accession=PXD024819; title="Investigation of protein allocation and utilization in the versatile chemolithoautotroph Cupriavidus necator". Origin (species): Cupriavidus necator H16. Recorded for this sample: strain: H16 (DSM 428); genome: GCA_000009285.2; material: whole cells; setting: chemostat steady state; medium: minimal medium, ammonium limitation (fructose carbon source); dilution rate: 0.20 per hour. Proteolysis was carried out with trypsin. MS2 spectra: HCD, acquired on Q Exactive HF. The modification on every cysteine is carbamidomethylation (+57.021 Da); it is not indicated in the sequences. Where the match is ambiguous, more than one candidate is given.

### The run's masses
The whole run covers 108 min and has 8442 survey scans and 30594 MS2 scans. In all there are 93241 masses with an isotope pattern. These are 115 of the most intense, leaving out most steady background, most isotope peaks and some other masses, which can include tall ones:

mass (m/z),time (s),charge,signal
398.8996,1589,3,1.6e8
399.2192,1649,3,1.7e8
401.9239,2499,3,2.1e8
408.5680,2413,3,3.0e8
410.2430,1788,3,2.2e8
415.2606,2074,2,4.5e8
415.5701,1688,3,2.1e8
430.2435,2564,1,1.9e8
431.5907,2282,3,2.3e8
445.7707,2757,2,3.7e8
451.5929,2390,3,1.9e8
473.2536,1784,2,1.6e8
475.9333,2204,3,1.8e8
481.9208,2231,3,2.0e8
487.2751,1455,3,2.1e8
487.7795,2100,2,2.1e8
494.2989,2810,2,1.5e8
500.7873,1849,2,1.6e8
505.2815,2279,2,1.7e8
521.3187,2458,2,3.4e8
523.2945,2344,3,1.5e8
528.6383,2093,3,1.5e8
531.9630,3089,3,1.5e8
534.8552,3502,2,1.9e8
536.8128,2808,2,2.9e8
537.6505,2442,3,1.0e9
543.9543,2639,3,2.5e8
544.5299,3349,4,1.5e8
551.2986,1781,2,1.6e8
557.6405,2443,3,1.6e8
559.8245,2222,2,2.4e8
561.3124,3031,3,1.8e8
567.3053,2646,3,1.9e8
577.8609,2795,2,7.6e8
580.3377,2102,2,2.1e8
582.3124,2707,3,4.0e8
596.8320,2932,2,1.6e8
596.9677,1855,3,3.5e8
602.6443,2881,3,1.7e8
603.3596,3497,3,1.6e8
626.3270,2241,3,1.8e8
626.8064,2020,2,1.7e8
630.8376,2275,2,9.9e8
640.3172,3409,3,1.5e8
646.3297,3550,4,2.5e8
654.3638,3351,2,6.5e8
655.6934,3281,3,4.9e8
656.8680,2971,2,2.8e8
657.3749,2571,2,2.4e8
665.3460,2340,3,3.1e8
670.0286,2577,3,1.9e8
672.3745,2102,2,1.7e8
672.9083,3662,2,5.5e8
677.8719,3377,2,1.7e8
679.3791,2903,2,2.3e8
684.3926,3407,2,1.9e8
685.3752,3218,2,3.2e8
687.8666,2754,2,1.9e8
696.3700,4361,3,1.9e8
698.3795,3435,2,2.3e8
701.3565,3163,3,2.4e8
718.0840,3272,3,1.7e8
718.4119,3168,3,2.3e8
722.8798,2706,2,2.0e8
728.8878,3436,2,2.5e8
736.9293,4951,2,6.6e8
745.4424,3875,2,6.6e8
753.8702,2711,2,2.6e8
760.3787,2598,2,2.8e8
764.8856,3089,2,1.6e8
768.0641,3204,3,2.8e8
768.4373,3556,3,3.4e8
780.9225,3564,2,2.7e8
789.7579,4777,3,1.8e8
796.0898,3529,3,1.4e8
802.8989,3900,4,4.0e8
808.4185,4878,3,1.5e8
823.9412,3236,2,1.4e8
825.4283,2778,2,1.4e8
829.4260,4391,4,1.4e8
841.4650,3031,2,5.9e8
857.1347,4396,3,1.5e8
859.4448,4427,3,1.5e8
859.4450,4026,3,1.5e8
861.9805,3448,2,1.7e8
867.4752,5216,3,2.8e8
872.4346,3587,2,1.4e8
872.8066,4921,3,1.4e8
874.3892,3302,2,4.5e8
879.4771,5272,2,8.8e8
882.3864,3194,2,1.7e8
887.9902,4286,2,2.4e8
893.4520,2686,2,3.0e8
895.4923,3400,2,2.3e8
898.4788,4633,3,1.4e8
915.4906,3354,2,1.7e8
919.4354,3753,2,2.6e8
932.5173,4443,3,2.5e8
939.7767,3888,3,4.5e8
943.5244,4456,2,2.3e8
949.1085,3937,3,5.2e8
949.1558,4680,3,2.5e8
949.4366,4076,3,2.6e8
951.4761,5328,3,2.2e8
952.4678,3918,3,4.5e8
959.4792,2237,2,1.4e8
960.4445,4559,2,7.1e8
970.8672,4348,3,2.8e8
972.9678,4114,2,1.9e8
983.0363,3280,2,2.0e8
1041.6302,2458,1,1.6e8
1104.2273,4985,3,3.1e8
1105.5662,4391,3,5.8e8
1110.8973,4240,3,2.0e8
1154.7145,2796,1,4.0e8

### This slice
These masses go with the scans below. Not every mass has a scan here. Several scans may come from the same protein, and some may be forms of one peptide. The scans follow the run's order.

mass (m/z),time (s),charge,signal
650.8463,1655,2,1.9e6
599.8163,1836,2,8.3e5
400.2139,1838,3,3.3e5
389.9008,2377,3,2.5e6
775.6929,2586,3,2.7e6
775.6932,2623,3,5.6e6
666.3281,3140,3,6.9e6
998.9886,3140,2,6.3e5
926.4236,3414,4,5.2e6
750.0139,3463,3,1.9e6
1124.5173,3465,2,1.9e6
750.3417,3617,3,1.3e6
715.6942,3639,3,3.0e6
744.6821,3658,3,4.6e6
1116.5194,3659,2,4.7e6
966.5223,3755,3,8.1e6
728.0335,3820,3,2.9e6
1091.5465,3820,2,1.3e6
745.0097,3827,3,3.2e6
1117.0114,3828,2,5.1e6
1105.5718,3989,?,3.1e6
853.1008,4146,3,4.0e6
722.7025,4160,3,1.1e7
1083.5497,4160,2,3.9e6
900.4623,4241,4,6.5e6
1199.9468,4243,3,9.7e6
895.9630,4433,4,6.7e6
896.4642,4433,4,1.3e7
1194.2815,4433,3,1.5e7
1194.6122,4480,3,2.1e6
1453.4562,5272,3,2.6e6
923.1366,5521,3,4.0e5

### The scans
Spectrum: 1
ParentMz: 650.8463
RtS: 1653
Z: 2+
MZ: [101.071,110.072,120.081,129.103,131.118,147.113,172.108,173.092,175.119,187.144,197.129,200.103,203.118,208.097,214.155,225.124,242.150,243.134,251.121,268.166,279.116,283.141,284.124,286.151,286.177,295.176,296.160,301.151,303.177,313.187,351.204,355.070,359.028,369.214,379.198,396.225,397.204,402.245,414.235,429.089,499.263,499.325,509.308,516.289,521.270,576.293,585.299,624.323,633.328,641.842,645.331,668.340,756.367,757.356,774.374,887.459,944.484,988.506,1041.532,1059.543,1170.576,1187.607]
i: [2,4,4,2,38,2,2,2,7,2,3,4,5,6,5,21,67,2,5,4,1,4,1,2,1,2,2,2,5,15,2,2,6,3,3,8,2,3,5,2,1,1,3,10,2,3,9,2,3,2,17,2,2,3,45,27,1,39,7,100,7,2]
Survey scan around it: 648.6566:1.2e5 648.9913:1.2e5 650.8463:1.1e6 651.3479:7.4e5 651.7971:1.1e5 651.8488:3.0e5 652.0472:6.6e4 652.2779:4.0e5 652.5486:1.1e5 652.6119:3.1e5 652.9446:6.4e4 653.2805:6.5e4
Suggested sequence: LQATIEENVQR
Confidence: 0.99
Identified fragments:
1059.543: y9
242.150: b2
774.374: y6
988.506: y8
887.459: y7
225.124: b2-17
645.331: y5
313.187: b3
516.289: y4
585.299: y10-18^2+
396.225: b4-18
1041.532: y9-18
1170.576: y10-17
175.119: y1
303.177: y2
214.155: a2
414.235: b4
200.103: int. QA
268.166: int. ATI-18
283.141: int. QAT-18
402.245: y3
509.308: b5-18
173.092: int. AT
397.204: b4-17
286.151: y2-17
101.071: Q immonium
756.367: y6-18
521.270: y9-18^2+
1187.607: y10
243.134: int. IE
301.151: int. QAT
172.108: int. QA-28
641.842: precursor-18^2+
296.160: b3-17
295.176: b3-18
499.263: y4-17
286.177: int. ATI

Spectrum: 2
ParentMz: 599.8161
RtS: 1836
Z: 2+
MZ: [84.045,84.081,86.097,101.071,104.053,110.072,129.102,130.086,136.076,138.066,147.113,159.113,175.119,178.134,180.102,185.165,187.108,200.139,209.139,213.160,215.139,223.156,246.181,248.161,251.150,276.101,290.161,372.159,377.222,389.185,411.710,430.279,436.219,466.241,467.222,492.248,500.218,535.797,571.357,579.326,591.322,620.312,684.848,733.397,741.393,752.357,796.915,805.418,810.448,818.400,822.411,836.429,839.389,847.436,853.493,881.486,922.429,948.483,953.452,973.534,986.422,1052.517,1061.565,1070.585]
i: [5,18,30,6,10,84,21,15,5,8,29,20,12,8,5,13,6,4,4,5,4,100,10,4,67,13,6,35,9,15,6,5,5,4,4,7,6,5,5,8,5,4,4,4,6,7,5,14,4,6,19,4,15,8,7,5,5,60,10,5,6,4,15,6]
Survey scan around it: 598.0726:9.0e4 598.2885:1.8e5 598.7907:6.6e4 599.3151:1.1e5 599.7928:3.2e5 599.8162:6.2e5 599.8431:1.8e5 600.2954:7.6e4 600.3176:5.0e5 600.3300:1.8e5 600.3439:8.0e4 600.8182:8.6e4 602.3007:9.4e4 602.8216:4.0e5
Suggested sequence: HITNLQDMVK
Confidence: 0.99
Identified fragments:
223.156: a2
110.072: H immonium
251.150: b2
948.483: y8
86.097: L/I immonium
147.113: y1
129.102: y1-18
822.411: b7
84.081: K-17 immonium
130.086: y1-17
1061.565: y9
104.053: M immonium
246.181: y2
953.452: b8
377.222: y3
847.436: y7
579.326: b5
492.248: y4
411.710: b7^2+
101.071: Q immonium
84.045: Q-17 immonium
733.397: y6
466.241: b4
1052.517: b9
620.312: y5
215.139: int. IT
Looks chimeric with: VLM(ox)SGLDYER (2+, m/z 599.79): y1 175.119, b2 213.160, y3 467.222, y6 752.357, y7 839.389, y8 986.422

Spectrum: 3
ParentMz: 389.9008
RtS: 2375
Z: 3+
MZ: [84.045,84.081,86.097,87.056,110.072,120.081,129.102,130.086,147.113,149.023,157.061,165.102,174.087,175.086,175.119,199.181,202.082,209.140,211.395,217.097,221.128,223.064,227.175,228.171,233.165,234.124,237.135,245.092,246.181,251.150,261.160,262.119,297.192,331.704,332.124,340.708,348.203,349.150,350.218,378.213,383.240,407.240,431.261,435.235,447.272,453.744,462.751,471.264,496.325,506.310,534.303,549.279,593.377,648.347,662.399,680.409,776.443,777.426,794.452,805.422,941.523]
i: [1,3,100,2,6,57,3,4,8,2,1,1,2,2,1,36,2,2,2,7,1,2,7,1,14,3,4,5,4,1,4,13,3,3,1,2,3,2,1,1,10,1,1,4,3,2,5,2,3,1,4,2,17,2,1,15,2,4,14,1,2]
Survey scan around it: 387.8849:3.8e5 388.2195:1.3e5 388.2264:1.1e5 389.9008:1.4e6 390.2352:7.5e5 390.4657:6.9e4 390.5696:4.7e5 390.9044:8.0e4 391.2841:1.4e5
Suggested sequence: LLFNSPLHVK
Confidence: 0.99
Identified fragments:
86.097: L/I immonium
120.081: F immonium
199.181: a2
593.377: y5
680.409: y6
794.452: y7
233.165: int. LF-28
262.119: int. FN
383.240: y3
147.113: y1
227.175: b2
110.072: H immonium
462.751: y8-17^2+
237.135: int. HV
261.160: int. LF
246.181: y2
777.426: y7-17
435.235: int. SPLH
130.086: y1-17
129.102: y1-18
297.192: y5^2+
496.325: y4
348.203: int. PLH
84.081: K-17 immonium
447.272: int. PLHV
234.124: int. FN-28
331.704: y6-18^2+
202.082: int. NS
349.150: int. FNS
340.708: y6^2+
174.087: int. NS-28
87.056: N immonium
471.264: y8^2+
941.523: y8
209.140: int. HV-28
776.443: y7-18
662.399: y6-18
251.150: int. LH
350.218: int. LHV
228.171: y2-18

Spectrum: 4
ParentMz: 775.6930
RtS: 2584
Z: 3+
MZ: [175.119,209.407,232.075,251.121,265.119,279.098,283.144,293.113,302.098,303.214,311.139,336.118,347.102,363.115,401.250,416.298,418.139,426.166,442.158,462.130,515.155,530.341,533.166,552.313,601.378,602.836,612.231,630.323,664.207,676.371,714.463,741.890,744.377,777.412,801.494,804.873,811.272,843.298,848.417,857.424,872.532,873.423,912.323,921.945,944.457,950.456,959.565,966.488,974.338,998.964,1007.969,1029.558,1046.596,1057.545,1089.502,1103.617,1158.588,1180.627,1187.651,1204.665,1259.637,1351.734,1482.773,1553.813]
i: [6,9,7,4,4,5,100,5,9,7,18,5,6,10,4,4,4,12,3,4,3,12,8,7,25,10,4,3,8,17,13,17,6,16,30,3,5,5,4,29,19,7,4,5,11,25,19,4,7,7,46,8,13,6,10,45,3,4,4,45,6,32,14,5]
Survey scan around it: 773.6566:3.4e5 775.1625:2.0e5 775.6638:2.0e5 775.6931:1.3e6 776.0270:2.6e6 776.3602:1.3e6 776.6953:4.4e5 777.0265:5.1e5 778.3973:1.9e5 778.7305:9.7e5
Suggested sequence: FYN(deam)GECAMFTGSSASLANIRK
Confidence: 0.99
Identified fragments:
283.144: a2
1007.969: y19^2+
1103.617: y11
1204.665: y12
1351.734: y13
801.494: y7
857.424: y16^2+
950.456: y18^2+
601.378: y5
959.565: y9
872.532: y8
311.139: b2
741.890: y14^2+
676.371: y13^2+
777.412: y15^2+
1482.773: y14
1046.596: y10
714.463: y6
530.341: y4
426.166: b3
363.115: int. CAM
1089.502: y20^2+
602.836: y12^2+
302.098: int. N(deam)GE
998.964: y19-18^2+
303.214: y2
552.313: y11^2+
232.075: int. CA
974.338: b8
347.102: int. GEC
279.098: int. YN(deam)
843.298: b7
921.945: y17^2+
1553.813: y15
336.118: int. YN(deam)G
612.231: b5
462.130: int. N(deam)GEC
401.250: y7^2+
848.417: y16-18^2+
418.139: int. GECA
416.298: y3

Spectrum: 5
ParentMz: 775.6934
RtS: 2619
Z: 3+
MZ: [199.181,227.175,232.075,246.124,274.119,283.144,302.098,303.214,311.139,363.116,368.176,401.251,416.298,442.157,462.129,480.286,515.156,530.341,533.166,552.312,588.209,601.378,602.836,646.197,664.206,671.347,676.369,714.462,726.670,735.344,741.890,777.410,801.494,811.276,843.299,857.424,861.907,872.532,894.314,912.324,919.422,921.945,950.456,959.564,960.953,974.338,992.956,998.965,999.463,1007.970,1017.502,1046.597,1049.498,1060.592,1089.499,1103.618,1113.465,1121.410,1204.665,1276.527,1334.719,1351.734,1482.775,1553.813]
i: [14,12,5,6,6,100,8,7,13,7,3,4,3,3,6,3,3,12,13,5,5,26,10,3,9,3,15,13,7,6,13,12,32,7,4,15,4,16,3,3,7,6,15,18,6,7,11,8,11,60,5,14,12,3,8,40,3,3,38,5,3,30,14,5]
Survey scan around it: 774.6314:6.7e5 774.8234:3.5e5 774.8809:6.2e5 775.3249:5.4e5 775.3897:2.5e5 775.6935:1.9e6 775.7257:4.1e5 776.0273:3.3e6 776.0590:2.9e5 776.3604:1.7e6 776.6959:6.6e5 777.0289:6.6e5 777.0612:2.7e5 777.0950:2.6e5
The same precursor as scan 4. Shared peaks include scan 4's y14^2+, y15, y15^2+, y16^2+, y17^2+, y18^2+, y19^2+ and y20^2+.
Suggested sequence: FYN(deam)GECAMFTGSSASLANIRK
Confidence: 0.99
Identified fragments:
283.144: a2
1007.970: y19^2+
1103.618: y11
1204.665: y12
801.494: y7
1351.734: y13
601.378: y5
959.564: y9
872.532: y8
857.424: y16^2+
950.456: y18^2+
676.369: y13^2+
1046.597: y10
1482.775: y14
311.139: b2
714.462: y6
741.890: y14^2+
777.410: y15^2+
530.341: y4
999.463: y19-17^2+
602.836: y12^2+
302.098: int. N(deam)GE
998.965: y19-18^2+
1089.499: y20^2+
974.338: b8
363.116: int. CAM
303.214: y2
726.670: y20^3+
921.945: y17^2+
462.129: int. N(deam)GEC
552.312: y11^2+
232.075: int. CA
1553.813: y15
843.299: b7
401.251: y7^2+
416.298: y3
1121.410: b9
480.286: y9^2+

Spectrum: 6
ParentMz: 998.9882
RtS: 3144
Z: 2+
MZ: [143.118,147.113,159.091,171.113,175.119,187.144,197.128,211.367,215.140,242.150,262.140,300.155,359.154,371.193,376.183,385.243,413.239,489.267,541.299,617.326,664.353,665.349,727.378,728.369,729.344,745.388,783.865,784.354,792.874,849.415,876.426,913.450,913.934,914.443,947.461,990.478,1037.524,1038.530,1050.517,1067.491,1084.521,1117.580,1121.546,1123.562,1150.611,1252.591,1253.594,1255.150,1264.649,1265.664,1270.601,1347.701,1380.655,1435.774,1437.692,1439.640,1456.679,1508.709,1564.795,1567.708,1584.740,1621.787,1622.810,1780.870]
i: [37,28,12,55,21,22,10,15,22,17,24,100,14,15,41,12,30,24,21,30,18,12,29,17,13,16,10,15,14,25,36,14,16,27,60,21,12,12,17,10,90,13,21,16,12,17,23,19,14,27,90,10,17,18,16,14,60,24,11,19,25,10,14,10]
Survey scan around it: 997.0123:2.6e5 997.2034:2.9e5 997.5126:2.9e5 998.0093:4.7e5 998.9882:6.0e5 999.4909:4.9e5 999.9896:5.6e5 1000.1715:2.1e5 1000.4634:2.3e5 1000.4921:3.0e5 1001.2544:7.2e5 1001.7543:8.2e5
Suggested sequence: AVEIQWWHAMQGALNDK
Confidence: 0.99
Identified fragments:
300.155: b3
1084.521: y10
1270.601: y11
947.461: y9
1456.679: y12
171.113: b2
376.183: y3
143.118: a2
876.426: y8
617.326: y6
413.239: b4
727.378: b6
147.113: y1
914.443: y15^2+ iso1
1584.740: y13
849.415: y14^2+
1508.709: b13
489.267: y4
262.140: y2
1253.594: b10 iso1
541.299: b5
1121.546: b9
990.478: precursor-17^2+
1567.708: y13-17
242.150: int. IQ
1252.591: b10
1050.517: b8
1380.655: b11
745.388: y7
913.934: y15^2+
784.354: y13-17^2+
371.193: int. EIQ
792.874: y13^2+
359.154: y3-17
913.450: b7
385.243: a4
159.091: W immonium
1067.491: y10-17
1621.787: b14
783.865: y13-18^2+

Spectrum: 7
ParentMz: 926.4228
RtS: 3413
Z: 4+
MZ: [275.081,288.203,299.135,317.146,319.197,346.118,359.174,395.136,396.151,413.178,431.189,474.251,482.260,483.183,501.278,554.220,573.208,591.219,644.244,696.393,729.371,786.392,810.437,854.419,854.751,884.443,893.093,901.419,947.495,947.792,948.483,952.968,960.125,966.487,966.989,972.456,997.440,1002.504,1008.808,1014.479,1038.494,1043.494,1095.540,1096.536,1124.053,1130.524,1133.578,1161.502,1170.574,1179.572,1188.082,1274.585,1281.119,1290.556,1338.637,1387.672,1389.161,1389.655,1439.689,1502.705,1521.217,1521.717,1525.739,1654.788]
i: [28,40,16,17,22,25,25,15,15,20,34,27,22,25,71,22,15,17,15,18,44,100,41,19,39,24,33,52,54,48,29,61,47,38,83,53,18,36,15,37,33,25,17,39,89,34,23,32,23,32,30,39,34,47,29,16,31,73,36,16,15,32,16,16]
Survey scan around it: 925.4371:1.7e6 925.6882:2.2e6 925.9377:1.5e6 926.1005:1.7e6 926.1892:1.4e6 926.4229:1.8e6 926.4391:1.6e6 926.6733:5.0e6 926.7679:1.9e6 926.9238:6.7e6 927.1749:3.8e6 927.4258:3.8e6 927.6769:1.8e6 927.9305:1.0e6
Suggested sequence: ASGTNCAYTTDWQGWVHLESFSAWHNTLYATK
Confidence: 0.99
Identified fragments:
1124.053: y19^2+
1389.655: y23^2+ iso1
952.968: y16^2+
947.495: y8
960.125: y24^3+
810.437: y7
854.751: y21^3+ iso1
1014.479: y25^3+
1439.689: y24^2+
1002.504: y17^2+
1281.119: y21^2+
431.189: b5
1521.717: y25^2+ iso1
1179.572: y20-17^2+
1389.161: y23^2+
1188.082: y20^2+
1338.637: y22^2+
275.081: int. NC
474.251: y8^2+
346.118: int. NCA
884.443: y15^2+
1133.578: y9
482.260: y4
319.197: y3
413.178: b5-18
854.419: y21^3+
696.393: y6
317.146: b4
591.219: b6
1095.540: y18^2+
1654.788: y14
299.135: b4-18
1525.739: y13
644.244: b7-18
1521.217: y25^2+
395.136: int. CAY
573.208: b6-18

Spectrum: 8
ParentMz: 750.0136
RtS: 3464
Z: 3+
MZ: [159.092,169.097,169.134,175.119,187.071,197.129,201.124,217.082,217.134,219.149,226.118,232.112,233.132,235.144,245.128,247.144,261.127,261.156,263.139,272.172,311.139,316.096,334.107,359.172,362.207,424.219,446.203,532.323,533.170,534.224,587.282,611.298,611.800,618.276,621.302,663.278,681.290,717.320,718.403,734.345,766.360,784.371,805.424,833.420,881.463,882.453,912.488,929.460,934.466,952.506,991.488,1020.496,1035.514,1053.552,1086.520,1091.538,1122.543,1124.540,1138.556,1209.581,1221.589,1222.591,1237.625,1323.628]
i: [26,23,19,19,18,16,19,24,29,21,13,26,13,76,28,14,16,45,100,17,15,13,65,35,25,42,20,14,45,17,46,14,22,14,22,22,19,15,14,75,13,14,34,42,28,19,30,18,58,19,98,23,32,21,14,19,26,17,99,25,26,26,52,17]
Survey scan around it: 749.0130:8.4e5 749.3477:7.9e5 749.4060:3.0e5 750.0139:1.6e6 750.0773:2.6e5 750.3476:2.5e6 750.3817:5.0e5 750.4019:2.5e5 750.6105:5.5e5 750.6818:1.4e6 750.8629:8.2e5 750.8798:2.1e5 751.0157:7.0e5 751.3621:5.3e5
Suggested sequence: GEM(ox)LSFPFNSSTTVFYYNK
Confidence: 0.99
Identified fragments:
734.345: y5
334.107: b3
934.466: y7
587.282: y4
261.156: y2
833.420: y6
424.219: y3
359.172: int. PFN
1035.514: y8
1122.543: y9
1209.581: y10
663.278: b6-18
446.203: int. PFNS
681.290: b6
187.071: b2
534.224: b5
1323.628: y11
717.320: y5-17
784.371: y13^2+
316.096: b3-18
Looks chimeric with: YVVFGEALTDMVR (2+, m/z 750.38): y1 175.119, b2 263.139, b3 362.207, y5 621.302, y7 805.424, y9 991.488, y10 1138.556, y11 1237.625

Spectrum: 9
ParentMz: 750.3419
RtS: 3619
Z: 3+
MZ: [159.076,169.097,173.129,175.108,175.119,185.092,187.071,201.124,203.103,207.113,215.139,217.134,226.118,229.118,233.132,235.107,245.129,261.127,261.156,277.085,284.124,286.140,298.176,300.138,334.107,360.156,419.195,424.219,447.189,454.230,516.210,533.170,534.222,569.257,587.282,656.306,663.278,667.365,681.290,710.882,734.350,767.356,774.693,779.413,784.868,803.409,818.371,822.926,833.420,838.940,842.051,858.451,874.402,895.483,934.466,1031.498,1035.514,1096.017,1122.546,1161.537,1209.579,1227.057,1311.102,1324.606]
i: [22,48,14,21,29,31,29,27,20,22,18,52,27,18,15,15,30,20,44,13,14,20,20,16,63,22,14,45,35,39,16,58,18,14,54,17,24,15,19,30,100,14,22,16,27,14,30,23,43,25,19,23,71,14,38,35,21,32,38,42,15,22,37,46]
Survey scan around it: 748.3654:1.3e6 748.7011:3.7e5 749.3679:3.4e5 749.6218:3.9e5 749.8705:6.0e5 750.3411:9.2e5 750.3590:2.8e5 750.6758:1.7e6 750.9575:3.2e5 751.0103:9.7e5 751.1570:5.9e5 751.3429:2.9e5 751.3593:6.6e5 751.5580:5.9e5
Relative to scan 8, this peptide measures about 0.98 Da heavier. Recurring here: that scan's y3, y4, y5, y6, y7, y8, y9 and y10. Shifted by that mass, divided by the ion's charge: that scan's y11 to 1324.606, y13^2+ to 784.868.
Suggested sequence: GEM(ox)LSFPFN(deam)SSTTVFYYNK
Confidence: 0.98
Identified fragments:
734.350: y5
334.107: b3
587.282: y4
1324.606: y11
424.219: y3
261.156: y2
833.420: y6
1122.546: y9
934.466: y7
447.189: b4
187.071: b2
784.868: y13^2+
663.278: b6-18
159.076: a2
360.156: int. PFN(deam)
1035.514: y8
681.290: b6
534.222: b5
516.210: b5-18
1209.579: y10
419.195: a4

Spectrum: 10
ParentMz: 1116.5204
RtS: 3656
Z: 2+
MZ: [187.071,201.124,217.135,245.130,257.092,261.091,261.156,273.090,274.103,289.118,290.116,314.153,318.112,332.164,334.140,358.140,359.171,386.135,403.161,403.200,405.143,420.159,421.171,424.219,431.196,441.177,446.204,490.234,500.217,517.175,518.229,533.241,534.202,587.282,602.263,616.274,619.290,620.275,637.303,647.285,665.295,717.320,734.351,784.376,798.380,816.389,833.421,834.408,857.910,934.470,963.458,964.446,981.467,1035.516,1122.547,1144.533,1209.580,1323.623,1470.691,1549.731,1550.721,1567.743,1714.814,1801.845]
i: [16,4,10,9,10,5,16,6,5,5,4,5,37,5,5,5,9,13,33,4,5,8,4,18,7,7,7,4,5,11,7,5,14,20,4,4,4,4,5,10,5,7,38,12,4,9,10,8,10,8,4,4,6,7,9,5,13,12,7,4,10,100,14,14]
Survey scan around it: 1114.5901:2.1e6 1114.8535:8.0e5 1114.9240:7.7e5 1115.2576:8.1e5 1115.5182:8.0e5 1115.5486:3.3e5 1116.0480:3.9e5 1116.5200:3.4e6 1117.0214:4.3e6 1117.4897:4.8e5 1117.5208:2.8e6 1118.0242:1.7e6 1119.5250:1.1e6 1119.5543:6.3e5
Relative to scan 8, this peptide measures about 15.99 Da lighter. Shared peaks include scan 8's y5, y6, y7, y8, y9, y10, y11 and y13^2+. Moved by the same mass: scan 8's b3 to 318.112, b5 to 518.229, b6 to 665.295.
Suggested sequence: GEMLSFPFNSSTTVFYYNK
Confidence: 0.99
Identified fragments:
1567.743: y13
734.351: y5
318.112: b3
587.282: y4
424.219: y3
187.071: b2
261.156: y2
1801.845: y15
1714.814: y14
1209.580: y10
1323.623: y11
784.376: y13^2+
647.285: b6-18
833.421: y6
1550.721: y13-17
217.135: int. ML-28
857.910: y14^2+
816.389: y6-17
1122.547: y9
245.130: int. ML
359.171: int. PFN
934.470: y7
518.229: b5
441.177: int. YYN
1470.691: y12
446.204: int. PFNS
1035.516: y8
717.320: y5-17
431.196: b4
332.164: int. MLS
500.217: b5-18
314.153: int. MLS-18
637.303: a6
665.295: b6
261.091: int. EM
403.200: a4
1549.731: y13-18
290.116: a3
490.234: a5
201.124: int. LS

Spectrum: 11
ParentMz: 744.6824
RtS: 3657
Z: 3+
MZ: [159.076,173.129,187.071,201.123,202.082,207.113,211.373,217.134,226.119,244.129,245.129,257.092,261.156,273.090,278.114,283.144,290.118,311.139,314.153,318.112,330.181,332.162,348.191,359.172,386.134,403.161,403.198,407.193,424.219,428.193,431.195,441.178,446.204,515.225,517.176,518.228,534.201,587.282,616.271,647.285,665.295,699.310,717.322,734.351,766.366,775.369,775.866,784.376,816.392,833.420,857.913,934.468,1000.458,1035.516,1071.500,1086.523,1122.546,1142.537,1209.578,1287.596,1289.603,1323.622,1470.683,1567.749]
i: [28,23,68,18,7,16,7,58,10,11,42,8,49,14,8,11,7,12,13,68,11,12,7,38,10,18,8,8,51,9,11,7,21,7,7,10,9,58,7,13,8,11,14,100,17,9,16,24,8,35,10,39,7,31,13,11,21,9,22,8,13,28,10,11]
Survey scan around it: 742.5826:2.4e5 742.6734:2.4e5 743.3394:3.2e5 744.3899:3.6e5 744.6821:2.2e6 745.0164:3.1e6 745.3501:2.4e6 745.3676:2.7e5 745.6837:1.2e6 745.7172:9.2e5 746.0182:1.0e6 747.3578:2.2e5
The same neutral mass as scan 10, at another charge and at about the same time. Recurring here: scan 10's y8, y9, y10, y11, y12, y13, y13^2+ and y14^2+.
Suggested sequence: GEMLSFPFNSSTTVFYYNK
Confidence: 0.99
Identified fragments:
734.351: y5
187.071: b2
318.112: b3
587.282: y4
217.134: int. FP-28
424.219: y3
261.156: y2
245.129: int. FP
934.468: y7
359.172: int. PFN
833.420: y6
1035.516: y8
159.076: a2
1323.622: y11
784.376: y13^2+
173.129: int. LS-28
1209.578: y10
1122.546: y9
446.204: int. PFNS
201.123: int. LS
775.866: y13-17^2+
717.322: y5-17
647.285: b6-18
314.153: int. MLS-18
332.162: int. MLS
311.139: int. FY
283.144: int. FY-28
330.181: int. LSF-18
1567.749: y13
431.195: b4
244.129: y2-17
518.228: b5
857.913: y14^2+
1470.683: y12
775.369: y13-18^2+
816.392: y6-17
665.295: b6
407.193: y3-17
403.198: a4
278.114: int. YN
441.178: int. YYN
348.191: int. LSF
290.118: a3
202.082: int. NS

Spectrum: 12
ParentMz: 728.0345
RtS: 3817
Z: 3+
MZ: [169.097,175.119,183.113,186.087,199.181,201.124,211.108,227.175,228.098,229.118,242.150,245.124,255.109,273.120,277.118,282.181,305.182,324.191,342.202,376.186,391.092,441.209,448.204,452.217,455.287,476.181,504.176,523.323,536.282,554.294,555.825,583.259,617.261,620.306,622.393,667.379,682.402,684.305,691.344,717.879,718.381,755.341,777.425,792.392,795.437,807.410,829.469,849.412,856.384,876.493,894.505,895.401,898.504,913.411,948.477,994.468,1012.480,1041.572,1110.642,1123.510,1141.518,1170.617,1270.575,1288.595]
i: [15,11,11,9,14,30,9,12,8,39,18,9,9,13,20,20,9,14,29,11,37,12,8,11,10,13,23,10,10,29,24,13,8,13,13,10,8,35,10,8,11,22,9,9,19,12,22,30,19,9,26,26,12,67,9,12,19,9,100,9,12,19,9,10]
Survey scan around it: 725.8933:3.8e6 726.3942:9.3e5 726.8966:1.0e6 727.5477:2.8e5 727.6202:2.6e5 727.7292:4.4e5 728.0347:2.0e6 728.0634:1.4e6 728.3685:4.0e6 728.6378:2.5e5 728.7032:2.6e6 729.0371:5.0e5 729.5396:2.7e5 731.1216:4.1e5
Suggested sequence: AGGSPAILQVFEVGTATMM(ox)SAK
Confidence: 0.95
Identified fragments:
913.411: y9
229.118: int. EV
684.305: y6
849.412: y9-64
201.124: y2-17
554.294: b7
895.401: y9-18
894.505: b10
755.341: y7
282.181: int. PAI
277.118: int. FE
1170.617: b12
856.384: y8
1012.480: y10
795.437: b9
242.150: int. LQ
169.097: int. PA
199.181: int. IL-28
273.120: b4
620.306: y6-64
622.393: int. PAILQV
583.259: y5
227.175: int. IL
1141.518: y11
441.209: b6
994.468: y10-18
376.186: int. VFE
452.217: y4
523.323: int. PAILQ
536.282: b7-18
691.344: y7-64
667.379: b8
1288.595: y12
305.182: y3
948.477: y10-64
1270.575: y12-18
1123.510: y11-18
186.087: b3
1041.572: b11
211.108: int. EV-18
245.124: a4
876.493: b10-18
792.392: y8-64
255.109: b4-18
777.425: b9-18
448.204: y9-18^2+

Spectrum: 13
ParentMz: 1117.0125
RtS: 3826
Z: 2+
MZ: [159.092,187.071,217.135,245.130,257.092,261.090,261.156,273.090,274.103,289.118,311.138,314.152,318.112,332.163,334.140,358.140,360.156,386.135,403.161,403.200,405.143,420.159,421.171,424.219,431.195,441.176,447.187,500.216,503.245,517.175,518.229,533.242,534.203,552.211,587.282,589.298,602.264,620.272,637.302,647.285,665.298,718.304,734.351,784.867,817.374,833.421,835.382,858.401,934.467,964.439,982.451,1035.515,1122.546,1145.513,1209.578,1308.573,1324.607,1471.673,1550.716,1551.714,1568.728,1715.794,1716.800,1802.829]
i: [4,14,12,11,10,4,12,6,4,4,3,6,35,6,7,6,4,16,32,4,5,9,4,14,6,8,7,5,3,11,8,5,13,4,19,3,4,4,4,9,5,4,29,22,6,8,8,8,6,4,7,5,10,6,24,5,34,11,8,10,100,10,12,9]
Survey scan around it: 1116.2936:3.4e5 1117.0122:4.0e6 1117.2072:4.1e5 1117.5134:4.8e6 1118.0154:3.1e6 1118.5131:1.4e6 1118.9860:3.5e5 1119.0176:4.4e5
Against scan 10, this peptide measures about 0.98 Da heavier. Shared peaks include scan 10's y3, y4, y5, y6, y7, y8, y9 and y10. Shifted by that mass, divided by the ion's charge: that scan's y11 to 1324.607, y12 to 1471.673, y13 to 1568.728, y13^2+ to 784.867, y14 to 1715.794.
Suggested sequence: GEMLSFPFN(deam)SSTTVFYYNK
Confidence: 0.99
Identified fragments:
1568.728: y13
318.112: b3
1324.607: y11
734.351: y5
1209.578: y10
784.867: y13^2+
587.282: y4
424.219: y3
187.071: b2
261.156: y2
1716.800: y14 iso1
1471.673: y12
245.130: int. ML
1122.546: y9
1715.794: y14
1551.714: y13-17
1802.829: y15
647.285: b6-18
833.421: y6
858.401: y14^2+
518.229: b5
1550.716: y13-18
441.176: int. YYN
447.187: int. PFN(deam)S
431.195: b4
934.467: y7
314.152: int. MLS-18
332.163: int. MLS
1035.515: y8
665.298: b6
500.216: b5-18
261.090: int. EM
403.200: a4
637.302: a6
360.156: int. PFN(deam)
311.138: int. FY

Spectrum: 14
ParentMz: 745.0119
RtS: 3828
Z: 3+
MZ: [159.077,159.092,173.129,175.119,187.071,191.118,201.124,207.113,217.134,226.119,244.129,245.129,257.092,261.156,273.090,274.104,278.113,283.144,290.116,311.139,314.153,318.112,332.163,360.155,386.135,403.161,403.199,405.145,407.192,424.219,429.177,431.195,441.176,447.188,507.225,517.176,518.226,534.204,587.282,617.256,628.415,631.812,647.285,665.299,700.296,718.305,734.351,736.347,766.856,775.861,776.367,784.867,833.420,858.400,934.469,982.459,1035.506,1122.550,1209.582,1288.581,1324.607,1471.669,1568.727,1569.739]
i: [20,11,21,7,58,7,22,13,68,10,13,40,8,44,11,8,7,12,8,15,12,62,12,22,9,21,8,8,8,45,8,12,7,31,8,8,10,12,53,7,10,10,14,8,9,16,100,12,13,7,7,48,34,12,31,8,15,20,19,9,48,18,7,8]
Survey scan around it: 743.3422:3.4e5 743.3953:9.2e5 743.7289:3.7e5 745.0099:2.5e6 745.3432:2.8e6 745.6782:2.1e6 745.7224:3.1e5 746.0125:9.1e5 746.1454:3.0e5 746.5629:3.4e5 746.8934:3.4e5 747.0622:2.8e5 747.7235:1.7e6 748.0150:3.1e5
Same neutral mass as scan 13, at another charge and at about the same time. Recurring here: scan 13's y8, y9, y10, y11, y12, y13, y13^2+ and y14^2+.
Suggested sequence: GEMLSFPFN(deam)SSTTVFYYNK
Confidence: 0.99
Identified fragments:
734.351: y5
217.134: int. FP-28
318.112: b3
187.071: b2
587.282: y4
1324.607: y11
784.867: y13^2+
424.219: y3
261.156: y2
245.129: int. FP
833.420: y6
934.469: y7
447.188: int. PFN(deam)S
360.155: int. PFN(deam)
201.124: int. LS
173.129: int. LS-28
1122.550: y9
159.077: a2
1209.582: y10
1471.669: y12
311.139: int. FY
1035.506: y8
647.285: b6-18
244.129: y2-17
736.347: y12^2+
858.400: y14^2+
283.144: int. FY-28
332.163: int. MLS
431.195: b4
314.153: int. MLS-18
518.226: b5
507.225: int. FPFN(deam)
407.192: y3-17
1569.739: y13 iso1
403.199: a4
665.299: b6
290.116: a3
776.367: y13-18^2+ iso1
1568.727: y13
278.113: int. YN
775.861: y13-18^2+
441.176: int. YYN

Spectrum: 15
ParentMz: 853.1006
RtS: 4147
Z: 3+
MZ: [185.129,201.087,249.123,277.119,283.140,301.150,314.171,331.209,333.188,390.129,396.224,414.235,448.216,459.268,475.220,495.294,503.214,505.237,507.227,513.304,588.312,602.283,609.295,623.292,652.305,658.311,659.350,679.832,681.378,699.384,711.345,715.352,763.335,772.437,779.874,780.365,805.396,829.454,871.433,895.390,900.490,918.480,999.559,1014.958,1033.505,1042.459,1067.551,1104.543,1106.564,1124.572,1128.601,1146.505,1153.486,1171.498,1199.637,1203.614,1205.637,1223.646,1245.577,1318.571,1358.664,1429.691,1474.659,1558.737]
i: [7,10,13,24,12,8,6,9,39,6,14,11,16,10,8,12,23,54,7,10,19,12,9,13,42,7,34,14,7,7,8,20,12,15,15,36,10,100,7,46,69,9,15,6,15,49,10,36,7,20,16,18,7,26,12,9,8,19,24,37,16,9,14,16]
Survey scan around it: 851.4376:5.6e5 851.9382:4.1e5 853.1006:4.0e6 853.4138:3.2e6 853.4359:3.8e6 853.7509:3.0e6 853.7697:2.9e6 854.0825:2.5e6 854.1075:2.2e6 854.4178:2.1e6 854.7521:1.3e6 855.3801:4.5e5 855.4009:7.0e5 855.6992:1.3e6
Suggested sequence: GEEVSRPFEDVLAEVAGLAEQGVR
Confidence: 0.99
Identified fragments:
829.454: y8
900.490: y9
659.350: y6
1245.577: b11
715.352: b13^2+
588.312: y5
1146.505: b10
1128.601: y11
1558.737: b14
1358.664: b12
999.559: y10
779.874: b14^2+
772.437: y7
679.832: b12^2+
623.292: b11^2+
1199.637: y12
459.268: y4
1429.691: b13
331.209: y3
658.311: b6
314.171: int. LAE

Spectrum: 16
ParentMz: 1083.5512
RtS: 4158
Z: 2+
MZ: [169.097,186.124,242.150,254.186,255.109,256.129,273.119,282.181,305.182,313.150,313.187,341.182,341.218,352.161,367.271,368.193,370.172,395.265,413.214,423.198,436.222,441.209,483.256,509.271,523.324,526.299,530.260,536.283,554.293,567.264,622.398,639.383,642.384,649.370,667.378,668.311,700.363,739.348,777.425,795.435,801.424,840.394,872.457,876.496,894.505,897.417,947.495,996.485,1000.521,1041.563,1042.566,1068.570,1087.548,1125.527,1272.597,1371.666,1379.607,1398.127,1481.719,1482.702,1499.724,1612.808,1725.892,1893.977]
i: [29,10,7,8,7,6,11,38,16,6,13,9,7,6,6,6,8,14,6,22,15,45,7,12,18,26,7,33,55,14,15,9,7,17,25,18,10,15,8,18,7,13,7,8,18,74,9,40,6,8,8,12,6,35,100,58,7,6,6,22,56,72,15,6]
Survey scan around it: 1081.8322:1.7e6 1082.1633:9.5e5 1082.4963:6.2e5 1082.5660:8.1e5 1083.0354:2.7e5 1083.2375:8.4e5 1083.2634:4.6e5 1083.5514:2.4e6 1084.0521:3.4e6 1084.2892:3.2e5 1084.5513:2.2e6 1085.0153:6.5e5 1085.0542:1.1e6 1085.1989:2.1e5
Against scan 12, this peptide measures about 15.99 Da lighter. The peaks in common include that scan's b4, b6, b7, b8, b9, b10, b11 and y3. Shifted by that mass: scan 12's y4 to 436.222, y5 to 567.264, y6 to 668.311, y7 to 739.348, y8 to 840.394.
Suggested sequence: AGGSPAILQVFEVGTATMMSAK
Confidence: 0.99
Identified fragments:
1272.597: y12
897.417: y9
1612.808: y15
1371.666: y13
1499.724: y14
554.293: b7
441.209: b6
996.485: y10
282.181: int. PAI
1125.527: y11
536.283: b7-18
169.097: int. PA
526.299: a7
667.378: b8
1482.702: y14-17
423.198: b6-18
523.324: int. PAILQ
668.311: y6
894.505: b10
795.435: b9
649.370: b8-18
305.182: y3
436.222: y4
1725.892: y16
739.348: y7
395.265: int. PAIL
567.264: y5
840.394: y8
273.119: b4
947.495: y18^2+
639.383: a8
370.172: b5
876.496: b10-18
777.425: b9-18
1042.566: b11 iso1
1041.563: b11
242.150: int. LQ
341.218: int. LQV
255.109: b4-18
352.161: b5-18
256.129: int. SPA
1481.719: y14-18
313.150: int. GSPA
1893.977: y18
413.214: a6

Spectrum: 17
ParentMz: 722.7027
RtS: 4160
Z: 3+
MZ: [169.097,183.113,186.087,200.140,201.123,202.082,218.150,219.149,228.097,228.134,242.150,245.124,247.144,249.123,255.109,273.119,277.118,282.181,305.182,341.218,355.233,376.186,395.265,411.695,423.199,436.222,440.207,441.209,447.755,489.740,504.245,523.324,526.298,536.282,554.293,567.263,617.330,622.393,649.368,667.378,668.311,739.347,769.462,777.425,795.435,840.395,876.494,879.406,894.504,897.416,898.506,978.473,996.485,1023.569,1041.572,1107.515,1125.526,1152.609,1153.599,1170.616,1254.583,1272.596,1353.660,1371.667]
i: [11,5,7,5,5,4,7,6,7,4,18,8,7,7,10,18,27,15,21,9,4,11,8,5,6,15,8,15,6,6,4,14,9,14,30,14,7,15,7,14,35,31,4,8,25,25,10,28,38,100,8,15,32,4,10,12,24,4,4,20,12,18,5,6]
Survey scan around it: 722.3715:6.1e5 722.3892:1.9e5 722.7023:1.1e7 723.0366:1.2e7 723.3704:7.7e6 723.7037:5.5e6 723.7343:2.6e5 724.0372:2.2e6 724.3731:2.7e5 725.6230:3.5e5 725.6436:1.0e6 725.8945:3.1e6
Same neutral mass as scan 16, at another charge and at about the same time. Recurring here: scan 16's y6, y7, y8, y9, y10, y11, y12 and y13.
Suggested sequence: AGGSPAILQVFEVGTATMMSAK
Confidence: 0.99
Identified fragments:
897.416: y9
894.504: b10
668.311: y6
996.485: y10
739.347: y7
554.293: b7
879.406: y9-18
277.118: int. FE
840.395: y8
795.435: b9
1125.526: y11
305.182: y3
1170.616: b12
273.119: b4
242.150: int. LQ
1272.596: y12
622.393: int. PAILQV
978.473: y10-18
436.222: y4
441.209: b6
282.181: int. PAI
667.378: b8
567.263: y5
536.282: b7-18
523.324: int. PAILQ
1254.583: y12-18
1107.515: y11-18
376.186: int. VFE
169.097: int. PA
1041.572: b11
876.494: b10-18
255.109: b4-18
341.218: int. LQV
526.298: a7
777.425: b9-18
440.207: y9-18^2+
245.124: a4
395.265: int. PAIL
186.087: b3
218.150: y2
249.123: int. FE-28
649.368: b8-18
247.144: int. VF
1371.667: y13
423.199: b6-18
489.740: y10-18^2+
219.149: int. VF-28
1353.660: y13-18
201.123: y2-17
411.695: y8-18^2+
200.140: y2-18
504.245: int. QVFE
202.082: int. GGS
1152.609: b12-18
228.134: int. QV
1023.569: b11-18
355.233: int. ILQ

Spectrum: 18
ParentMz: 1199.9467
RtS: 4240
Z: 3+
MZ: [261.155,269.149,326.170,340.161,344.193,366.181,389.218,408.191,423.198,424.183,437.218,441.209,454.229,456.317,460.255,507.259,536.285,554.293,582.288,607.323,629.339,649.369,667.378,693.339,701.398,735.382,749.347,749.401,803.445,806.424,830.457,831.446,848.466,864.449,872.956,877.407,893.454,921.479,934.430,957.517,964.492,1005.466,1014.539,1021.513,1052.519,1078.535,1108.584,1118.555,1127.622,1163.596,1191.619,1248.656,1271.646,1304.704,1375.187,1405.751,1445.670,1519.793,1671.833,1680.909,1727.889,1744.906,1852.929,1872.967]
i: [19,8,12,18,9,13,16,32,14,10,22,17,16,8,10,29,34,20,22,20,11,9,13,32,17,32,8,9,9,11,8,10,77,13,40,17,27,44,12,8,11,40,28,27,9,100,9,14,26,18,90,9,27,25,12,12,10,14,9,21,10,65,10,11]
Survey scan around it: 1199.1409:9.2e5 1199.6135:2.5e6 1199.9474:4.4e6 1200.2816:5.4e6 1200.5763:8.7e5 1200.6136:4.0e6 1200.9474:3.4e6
Suggested sequence: FAFAVAQLPYYPEVQGAPQNTIIGGASLWVM(ox)GGK via the M+1 peak
Confidence: 0.99
Identified fragments:
1078.535: y11
1191.619: y12
848.466: b8
1744.906: y17
872.956: y17^2+
536.285: b5
408.191: y4
735.382: b7
693.339: y6
507.259: y5
1014.539: y11-64
1271.646: b11
893.454: y8
1021.513: y10
1127.622: y12-64
1304.704: y13
582.288: int. PEVQGA
437.218: b4
1680.909: y17-64
607.323: b6
554.293: int. PQNTI
261.155: y3
1163.596: y23^2+
340.161: int. PQN
441.209: int. PQNT
389.218: int. AFAV
454.229: int. PEVQ
1519.793: y15
667.378: int. PQNTII
366.181: b3
864.449: y17-17^2+
1405.751: y14
326.170: int. PEV
1375.187: y26^2+
964.492: y9
1872.967: y19
629.339: y6-64
806.424: y7
831.446: b8-17
1727.889: y17-17
1852.929: b17
424.183: int. PYY
344.193: y4-64
1108.584: b10
749.347: int. PYYPEV
830.457: b8-18
957.517: y10-64

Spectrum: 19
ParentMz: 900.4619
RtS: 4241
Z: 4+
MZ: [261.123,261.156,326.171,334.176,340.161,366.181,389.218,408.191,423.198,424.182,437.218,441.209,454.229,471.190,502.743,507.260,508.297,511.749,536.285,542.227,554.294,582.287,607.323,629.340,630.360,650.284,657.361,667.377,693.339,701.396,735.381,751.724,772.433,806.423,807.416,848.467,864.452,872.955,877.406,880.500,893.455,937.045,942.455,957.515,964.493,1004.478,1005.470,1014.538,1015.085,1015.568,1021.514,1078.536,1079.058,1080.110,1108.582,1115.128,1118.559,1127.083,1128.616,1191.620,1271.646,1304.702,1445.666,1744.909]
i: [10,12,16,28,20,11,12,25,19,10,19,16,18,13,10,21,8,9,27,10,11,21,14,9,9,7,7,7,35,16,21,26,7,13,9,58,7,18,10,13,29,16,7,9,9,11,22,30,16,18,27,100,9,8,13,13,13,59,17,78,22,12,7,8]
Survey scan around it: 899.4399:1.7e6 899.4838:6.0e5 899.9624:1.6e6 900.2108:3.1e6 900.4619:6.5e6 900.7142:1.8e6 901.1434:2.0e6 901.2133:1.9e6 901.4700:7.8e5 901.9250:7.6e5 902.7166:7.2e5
Suggested sequence: FAFAVAQLPYYPEVQGAPQNTIIGGASLWVM(ox)GGK via the M+2 peak
Confidence: 0.98
Identified fragments:
1078.536: y11
1191.620: y12
848.467: b8
693.339: y6
1014.538: y11-64
893.455: y8
1021.514: y10
536.285: b5
408.191: y4
1271.646: b11
582.287: int. PEVQGA
507.260: y5
735.381: b7
340.161: int. PQN
437.218: b4
454.229: int. PEVQ
872.955: y17^2+
326.171: int. PEV
441.209: int. PQNT
607.323: b6
806.423: y7
1108.582: b10
389.218: int. AFAV
261.156: y3
1304.702: y13
554.294: int. PQNTI
366.181: b3
1004.478: y10-17
502.743: y10-17^2+
261.123: int. PY
964.493: y9
629.340: y6-64
957.515: y10-64
1744.909: y17
650.284: int. PYYPE
667.377: int. PQNTII

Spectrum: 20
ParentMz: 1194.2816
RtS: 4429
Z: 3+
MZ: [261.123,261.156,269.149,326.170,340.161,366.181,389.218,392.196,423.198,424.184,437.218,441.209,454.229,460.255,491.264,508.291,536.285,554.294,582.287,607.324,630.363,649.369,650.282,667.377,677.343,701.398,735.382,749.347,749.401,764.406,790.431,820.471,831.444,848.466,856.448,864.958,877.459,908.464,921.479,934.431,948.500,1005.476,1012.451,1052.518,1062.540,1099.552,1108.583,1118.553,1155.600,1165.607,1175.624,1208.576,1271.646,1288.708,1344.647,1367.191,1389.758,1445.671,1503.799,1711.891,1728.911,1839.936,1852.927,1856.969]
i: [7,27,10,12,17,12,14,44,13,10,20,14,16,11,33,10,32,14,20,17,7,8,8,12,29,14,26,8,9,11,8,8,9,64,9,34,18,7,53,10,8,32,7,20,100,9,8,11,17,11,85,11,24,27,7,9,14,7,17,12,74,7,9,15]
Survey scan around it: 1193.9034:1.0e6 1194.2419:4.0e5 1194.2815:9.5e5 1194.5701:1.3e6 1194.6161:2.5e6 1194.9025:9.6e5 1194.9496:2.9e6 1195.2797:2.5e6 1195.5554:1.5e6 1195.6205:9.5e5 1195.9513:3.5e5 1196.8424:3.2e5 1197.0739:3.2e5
Suggested sequence: FAFAVAQLPYYPEVQGAPQNTIIGGASLWVMGGK
Confidence: 0.99
Identified fragments:
1062.540: y11
1175.624: y12
1728.911: y17
848.466: b8
392.196: y4
864.958: y17^2+
491.264: y5
536.285: b5
677.343: y6
261.156: y3
1288.708: y13
735.382: b7
1271.646: b11
582.287: int. PEVQGA
437.218: b4
877.459: y8
340.161: int. PQN
607.324: b6
1503.799: y15
1155.600: y23^2+
454.229: int. PEVQ
1856.969: y19
554.294: int. PQNTI
389.218: int. AFAV
1389.758: y14
441.209: int. PQNT
326.170: int. PEV
667.377: int. PQNTII
366.181: b3
1711.891: y17-17
508.291: a5
424.184: int. PYY
831.444: b8-17
856.448: y17-17^2+
1367.191: y26^2+
1852.927: b17
948.500: y9
790.431: y7
1108.583: b10
820.471: a8
650.282: int. PYYPE
749.347: int. PYYPEV
261.123: int. PY
1839.936: y19-17

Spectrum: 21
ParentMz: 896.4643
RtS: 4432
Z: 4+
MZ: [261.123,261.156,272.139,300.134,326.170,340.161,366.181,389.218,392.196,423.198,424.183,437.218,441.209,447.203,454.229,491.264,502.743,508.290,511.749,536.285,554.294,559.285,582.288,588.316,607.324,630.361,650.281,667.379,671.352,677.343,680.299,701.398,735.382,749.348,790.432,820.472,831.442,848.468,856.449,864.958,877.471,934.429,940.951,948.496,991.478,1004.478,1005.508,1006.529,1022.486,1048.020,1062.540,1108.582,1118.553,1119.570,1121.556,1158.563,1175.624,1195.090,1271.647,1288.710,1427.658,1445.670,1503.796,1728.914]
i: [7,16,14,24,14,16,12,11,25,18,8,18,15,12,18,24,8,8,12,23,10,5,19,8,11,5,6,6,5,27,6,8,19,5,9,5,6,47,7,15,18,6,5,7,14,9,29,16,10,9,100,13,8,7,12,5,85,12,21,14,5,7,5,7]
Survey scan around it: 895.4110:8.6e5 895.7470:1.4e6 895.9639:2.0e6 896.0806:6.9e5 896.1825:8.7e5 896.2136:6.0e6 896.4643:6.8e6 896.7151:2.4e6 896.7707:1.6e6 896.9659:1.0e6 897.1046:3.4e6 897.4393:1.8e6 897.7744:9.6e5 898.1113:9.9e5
Suggested sequence: FAFAVAQLPYYPEVQGAPQNTIIGGASLWVMGGK via the M+2 peak
Confidence: 0.99
Identified fragments:
1062.540: y11
1175.624: y12
848.468: b8
677.343: y6
392.196: y4
491.264: y5
536.285: b5
1271.647: b11
582.288: int. PEVQGA
735.382: b7
454.229: int. PEVQ
437.218: b4
261.156: y3
340.161: int. PQN
441.209: int. PQNT
864.958: y17^2+
1288.710: y13
326.170: int. PEV
1108.582: b10
366.181: b3
389.218: int. AFAV
607.324: b6
554.294: int. PQNTI
790.432: y7
588.316: y12^2+
508.290: a5
856.449: y17-17^2+
948.496: y9
261.123: int. PY
1728.914: y17
831.442: b8-17
667.379: int. PQNTII
650.281: int. PYYPE
749.348: int. PYYPEV
820.472: a8
1503.796: y15

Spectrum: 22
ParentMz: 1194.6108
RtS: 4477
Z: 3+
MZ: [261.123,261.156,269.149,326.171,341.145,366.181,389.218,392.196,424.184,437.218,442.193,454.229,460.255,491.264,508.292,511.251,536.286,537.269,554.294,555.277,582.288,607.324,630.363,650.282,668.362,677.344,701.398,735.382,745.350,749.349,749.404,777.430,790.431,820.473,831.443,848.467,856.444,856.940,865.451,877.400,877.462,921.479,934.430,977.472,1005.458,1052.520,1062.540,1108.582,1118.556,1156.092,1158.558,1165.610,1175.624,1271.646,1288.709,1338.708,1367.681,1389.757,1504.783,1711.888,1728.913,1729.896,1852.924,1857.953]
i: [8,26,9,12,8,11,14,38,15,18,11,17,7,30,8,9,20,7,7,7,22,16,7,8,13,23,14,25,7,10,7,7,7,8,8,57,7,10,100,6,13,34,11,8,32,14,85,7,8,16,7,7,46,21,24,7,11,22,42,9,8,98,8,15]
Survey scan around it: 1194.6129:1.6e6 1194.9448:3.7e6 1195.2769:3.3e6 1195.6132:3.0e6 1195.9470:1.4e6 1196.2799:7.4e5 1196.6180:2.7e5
Compared with scan 20, this peptide measures about 0.99 Da heavier. Shared peaks include that scan's y5, y6, y7, y8, y11, y12, y13 and y14. Shifted by that mass, divided by the ion's charge: scan 20's y15 to 1504.783, y17 to 1729.896, y17^2+ to 865.451, y19 to 1857.953, y23^2+ to 1156.092.
Suggested sequence: FAFAVAQLPYYPEVQGAPQN(deam)TIIGGASLWVMGGK
Confidence: 0.98
Identified fragments:
865.451: y17^2+
1729.896: y17
1062.540: y11
848.467: b8
1175.624: y12
1504.783: y15
392.196: y4
491.264: y5
261.156: y3
735.382: b7
1288.709: y13
677.344: y6
582.288: int. PEVQGA
1389.757: y14
1271.646: b11
536.286: b5
437.218: b4
454.229: int. PEVQ
607.324: b6
1156.092: y23^2+
424.184: int. PYY
1857.953: y19
389.218: int. AFAV
877.462: y8
668.362: int. PQN(deam)TII
326.171: int. PEV
366.181: b3
442.193: int. PQN(deam)T
1367.681: y26^2+
856.940: y17-17^2+
749.349: int. PYYPEV
511.251: int. PEVQG
1711.888: y17-18
650.282: int. PYYPE
261.123: int. PY
831.443: b8-17
508.292: a5
341.145: int. PQN(deam)
820.473: a8
1852.924: b17
1108.582: b10
555.277: int. PQN(deam)TI
537.269: int. LPYY
790.431: y7
856.444: y17-18^2+

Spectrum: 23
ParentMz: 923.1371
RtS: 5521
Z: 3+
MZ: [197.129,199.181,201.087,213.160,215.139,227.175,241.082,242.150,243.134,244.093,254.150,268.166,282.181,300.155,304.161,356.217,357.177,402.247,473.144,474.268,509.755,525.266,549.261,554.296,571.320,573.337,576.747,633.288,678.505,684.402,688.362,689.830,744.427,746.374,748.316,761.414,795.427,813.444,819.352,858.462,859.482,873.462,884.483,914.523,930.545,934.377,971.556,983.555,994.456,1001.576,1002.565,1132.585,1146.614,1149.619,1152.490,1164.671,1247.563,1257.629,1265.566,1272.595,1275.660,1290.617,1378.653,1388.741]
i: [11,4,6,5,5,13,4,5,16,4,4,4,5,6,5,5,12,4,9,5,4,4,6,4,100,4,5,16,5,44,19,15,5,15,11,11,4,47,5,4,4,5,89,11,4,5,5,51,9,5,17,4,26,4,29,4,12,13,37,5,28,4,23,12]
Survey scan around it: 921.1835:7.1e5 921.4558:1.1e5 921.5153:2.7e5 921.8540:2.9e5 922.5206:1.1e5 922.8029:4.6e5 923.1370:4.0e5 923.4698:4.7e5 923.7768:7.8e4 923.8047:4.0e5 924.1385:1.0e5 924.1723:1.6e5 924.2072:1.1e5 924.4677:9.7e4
Suggested sequence: MGDTTEIADFALLIEYVAEIPGIER via the M+1 peak
Confidence: 0.99
Identified fragments:
571.320: y5
884.483: y8
983.555: y9
813.444: y7
684.402: y6
1265.566: b12
1152.490: b11
1275.660: y11
1146.614: y10
1378.653: b13
243.134: int. EI
227.175: int. LL
1388.741: y12
1247.563: b12-18
748.316: b7
300.155: int. IAD
201.087: int. AE
934.377: b9
356.217: int. LIE
304.161: y2
819.352: b8
215.139: int. EI-28
474.268: y4
268.166: int. IPG
199.181: int. LL-28
795.427: y7-18
554.296: y5-17

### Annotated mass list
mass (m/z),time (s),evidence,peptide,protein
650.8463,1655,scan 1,LQATIEENVQR,miaB
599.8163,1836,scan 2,HITNLQDMVK,ugpB
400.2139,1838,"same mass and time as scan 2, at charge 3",HITNLQDMVK,ugpB
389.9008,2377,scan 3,LLFNSPLHVK,ugpB
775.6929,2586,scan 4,FYN(deam)GECAMFTGSSASLANIRK,ugpB
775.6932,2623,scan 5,FYN(deam)GECAMFTGSSASLANIRK,ugpB
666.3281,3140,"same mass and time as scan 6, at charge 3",AVEIQWWHAMQGALNDK,ugpB
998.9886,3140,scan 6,AVEIQWWHAMQGALNDK,ugpB
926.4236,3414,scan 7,ASGTNCAYTTDWQGWVHLESFSAWHNTLYATK,ugpB
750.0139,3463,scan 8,GEM(ox)LSFPFNSSTTVFYYNK,ugpB
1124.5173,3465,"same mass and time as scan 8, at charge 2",GEM(ox)LSFPFNSSTTVFYYNK,ugpB
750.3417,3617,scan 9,GEM(ox)LSFPFN(deam)SSTTVFYYNK,ugpB
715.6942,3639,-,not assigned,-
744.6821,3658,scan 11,GEMLSFPFNSSTTVFYYNK,ugpB
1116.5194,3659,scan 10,GEMLSFPFNSSTTVFYYNK,ugpB
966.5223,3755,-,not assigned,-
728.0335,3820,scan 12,AGGSPAILQVFEVGTATMM(ox)SAK,ugpB
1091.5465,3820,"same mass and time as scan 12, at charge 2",AGGSPAILQVFEVGTATMM(ox)SAK,ugpB
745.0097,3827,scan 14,GEMLSFPFN(deam)SSTTVFYYNK,ugpB
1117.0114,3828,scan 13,GEMLSFPFN(deam)SSTTVFYYNK,ugpB
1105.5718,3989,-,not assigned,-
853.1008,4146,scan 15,GEEVSRPFEDVLAEVAGLAEQGVR,miaB
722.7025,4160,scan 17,AGGSPAILQVFEVGTATMMSAK,ugpB
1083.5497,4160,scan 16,AGGSPAILQVFEVGTATMMSAK,ugpB
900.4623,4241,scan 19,FAFAVAQLPYYPEVQGAPQNTIIGGASLWVM(ox)GGK via the M+2 peak,ugpB
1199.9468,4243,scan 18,FAFAVAQLPYYPEVQGAPQNTIIGGASLWVM(ox)GGK via the M+1 peak,ugpB
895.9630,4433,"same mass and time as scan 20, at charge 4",FAFAVAQLPYYPEVQGAPQNTIIGGASLWVMGGK,ugpB
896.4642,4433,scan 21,FAFAVAQLPYYPEVQGAPQNTIIGGASLWVMGGK via the M+2 peak,ugpB
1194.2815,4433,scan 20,FAFAVAQLPYYPEVQGAPQNTIIGGASLWVMGGK,ugpB
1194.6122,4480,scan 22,FAFAVAQLPYYPEVQGAPQN(deam)TIIGGASLWVMGGK,ugpB
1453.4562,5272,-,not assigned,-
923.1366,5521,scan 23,MGDTTEIADFALLIEYVAEIPGIER via the M+1 peak,miaB

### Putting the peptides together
- Scans 1, 15 and 23: 3 peptides of tRNA-2-methylthio-N(6)-dimethylallyladenosine synthase (miaB, Q0KE93). These scans cover residues 170-193, 209-233 and 365-375 of its 450 residues.
- Scans 2, 3, 4, 5, 6, 7, 8, 9, 10, 11, 12, 13, 14, 16, 17, 18, 19, 20, 21 and 22: 8 peptides of sn-glycerol-3-phosphate-binding periplasmic protein UgpB (ugpB, Q0K995). These scans cover residues 25-41, 79-100, 135-153, 182-213, 224-243, 260-280 and 284-317 of its 438 residues.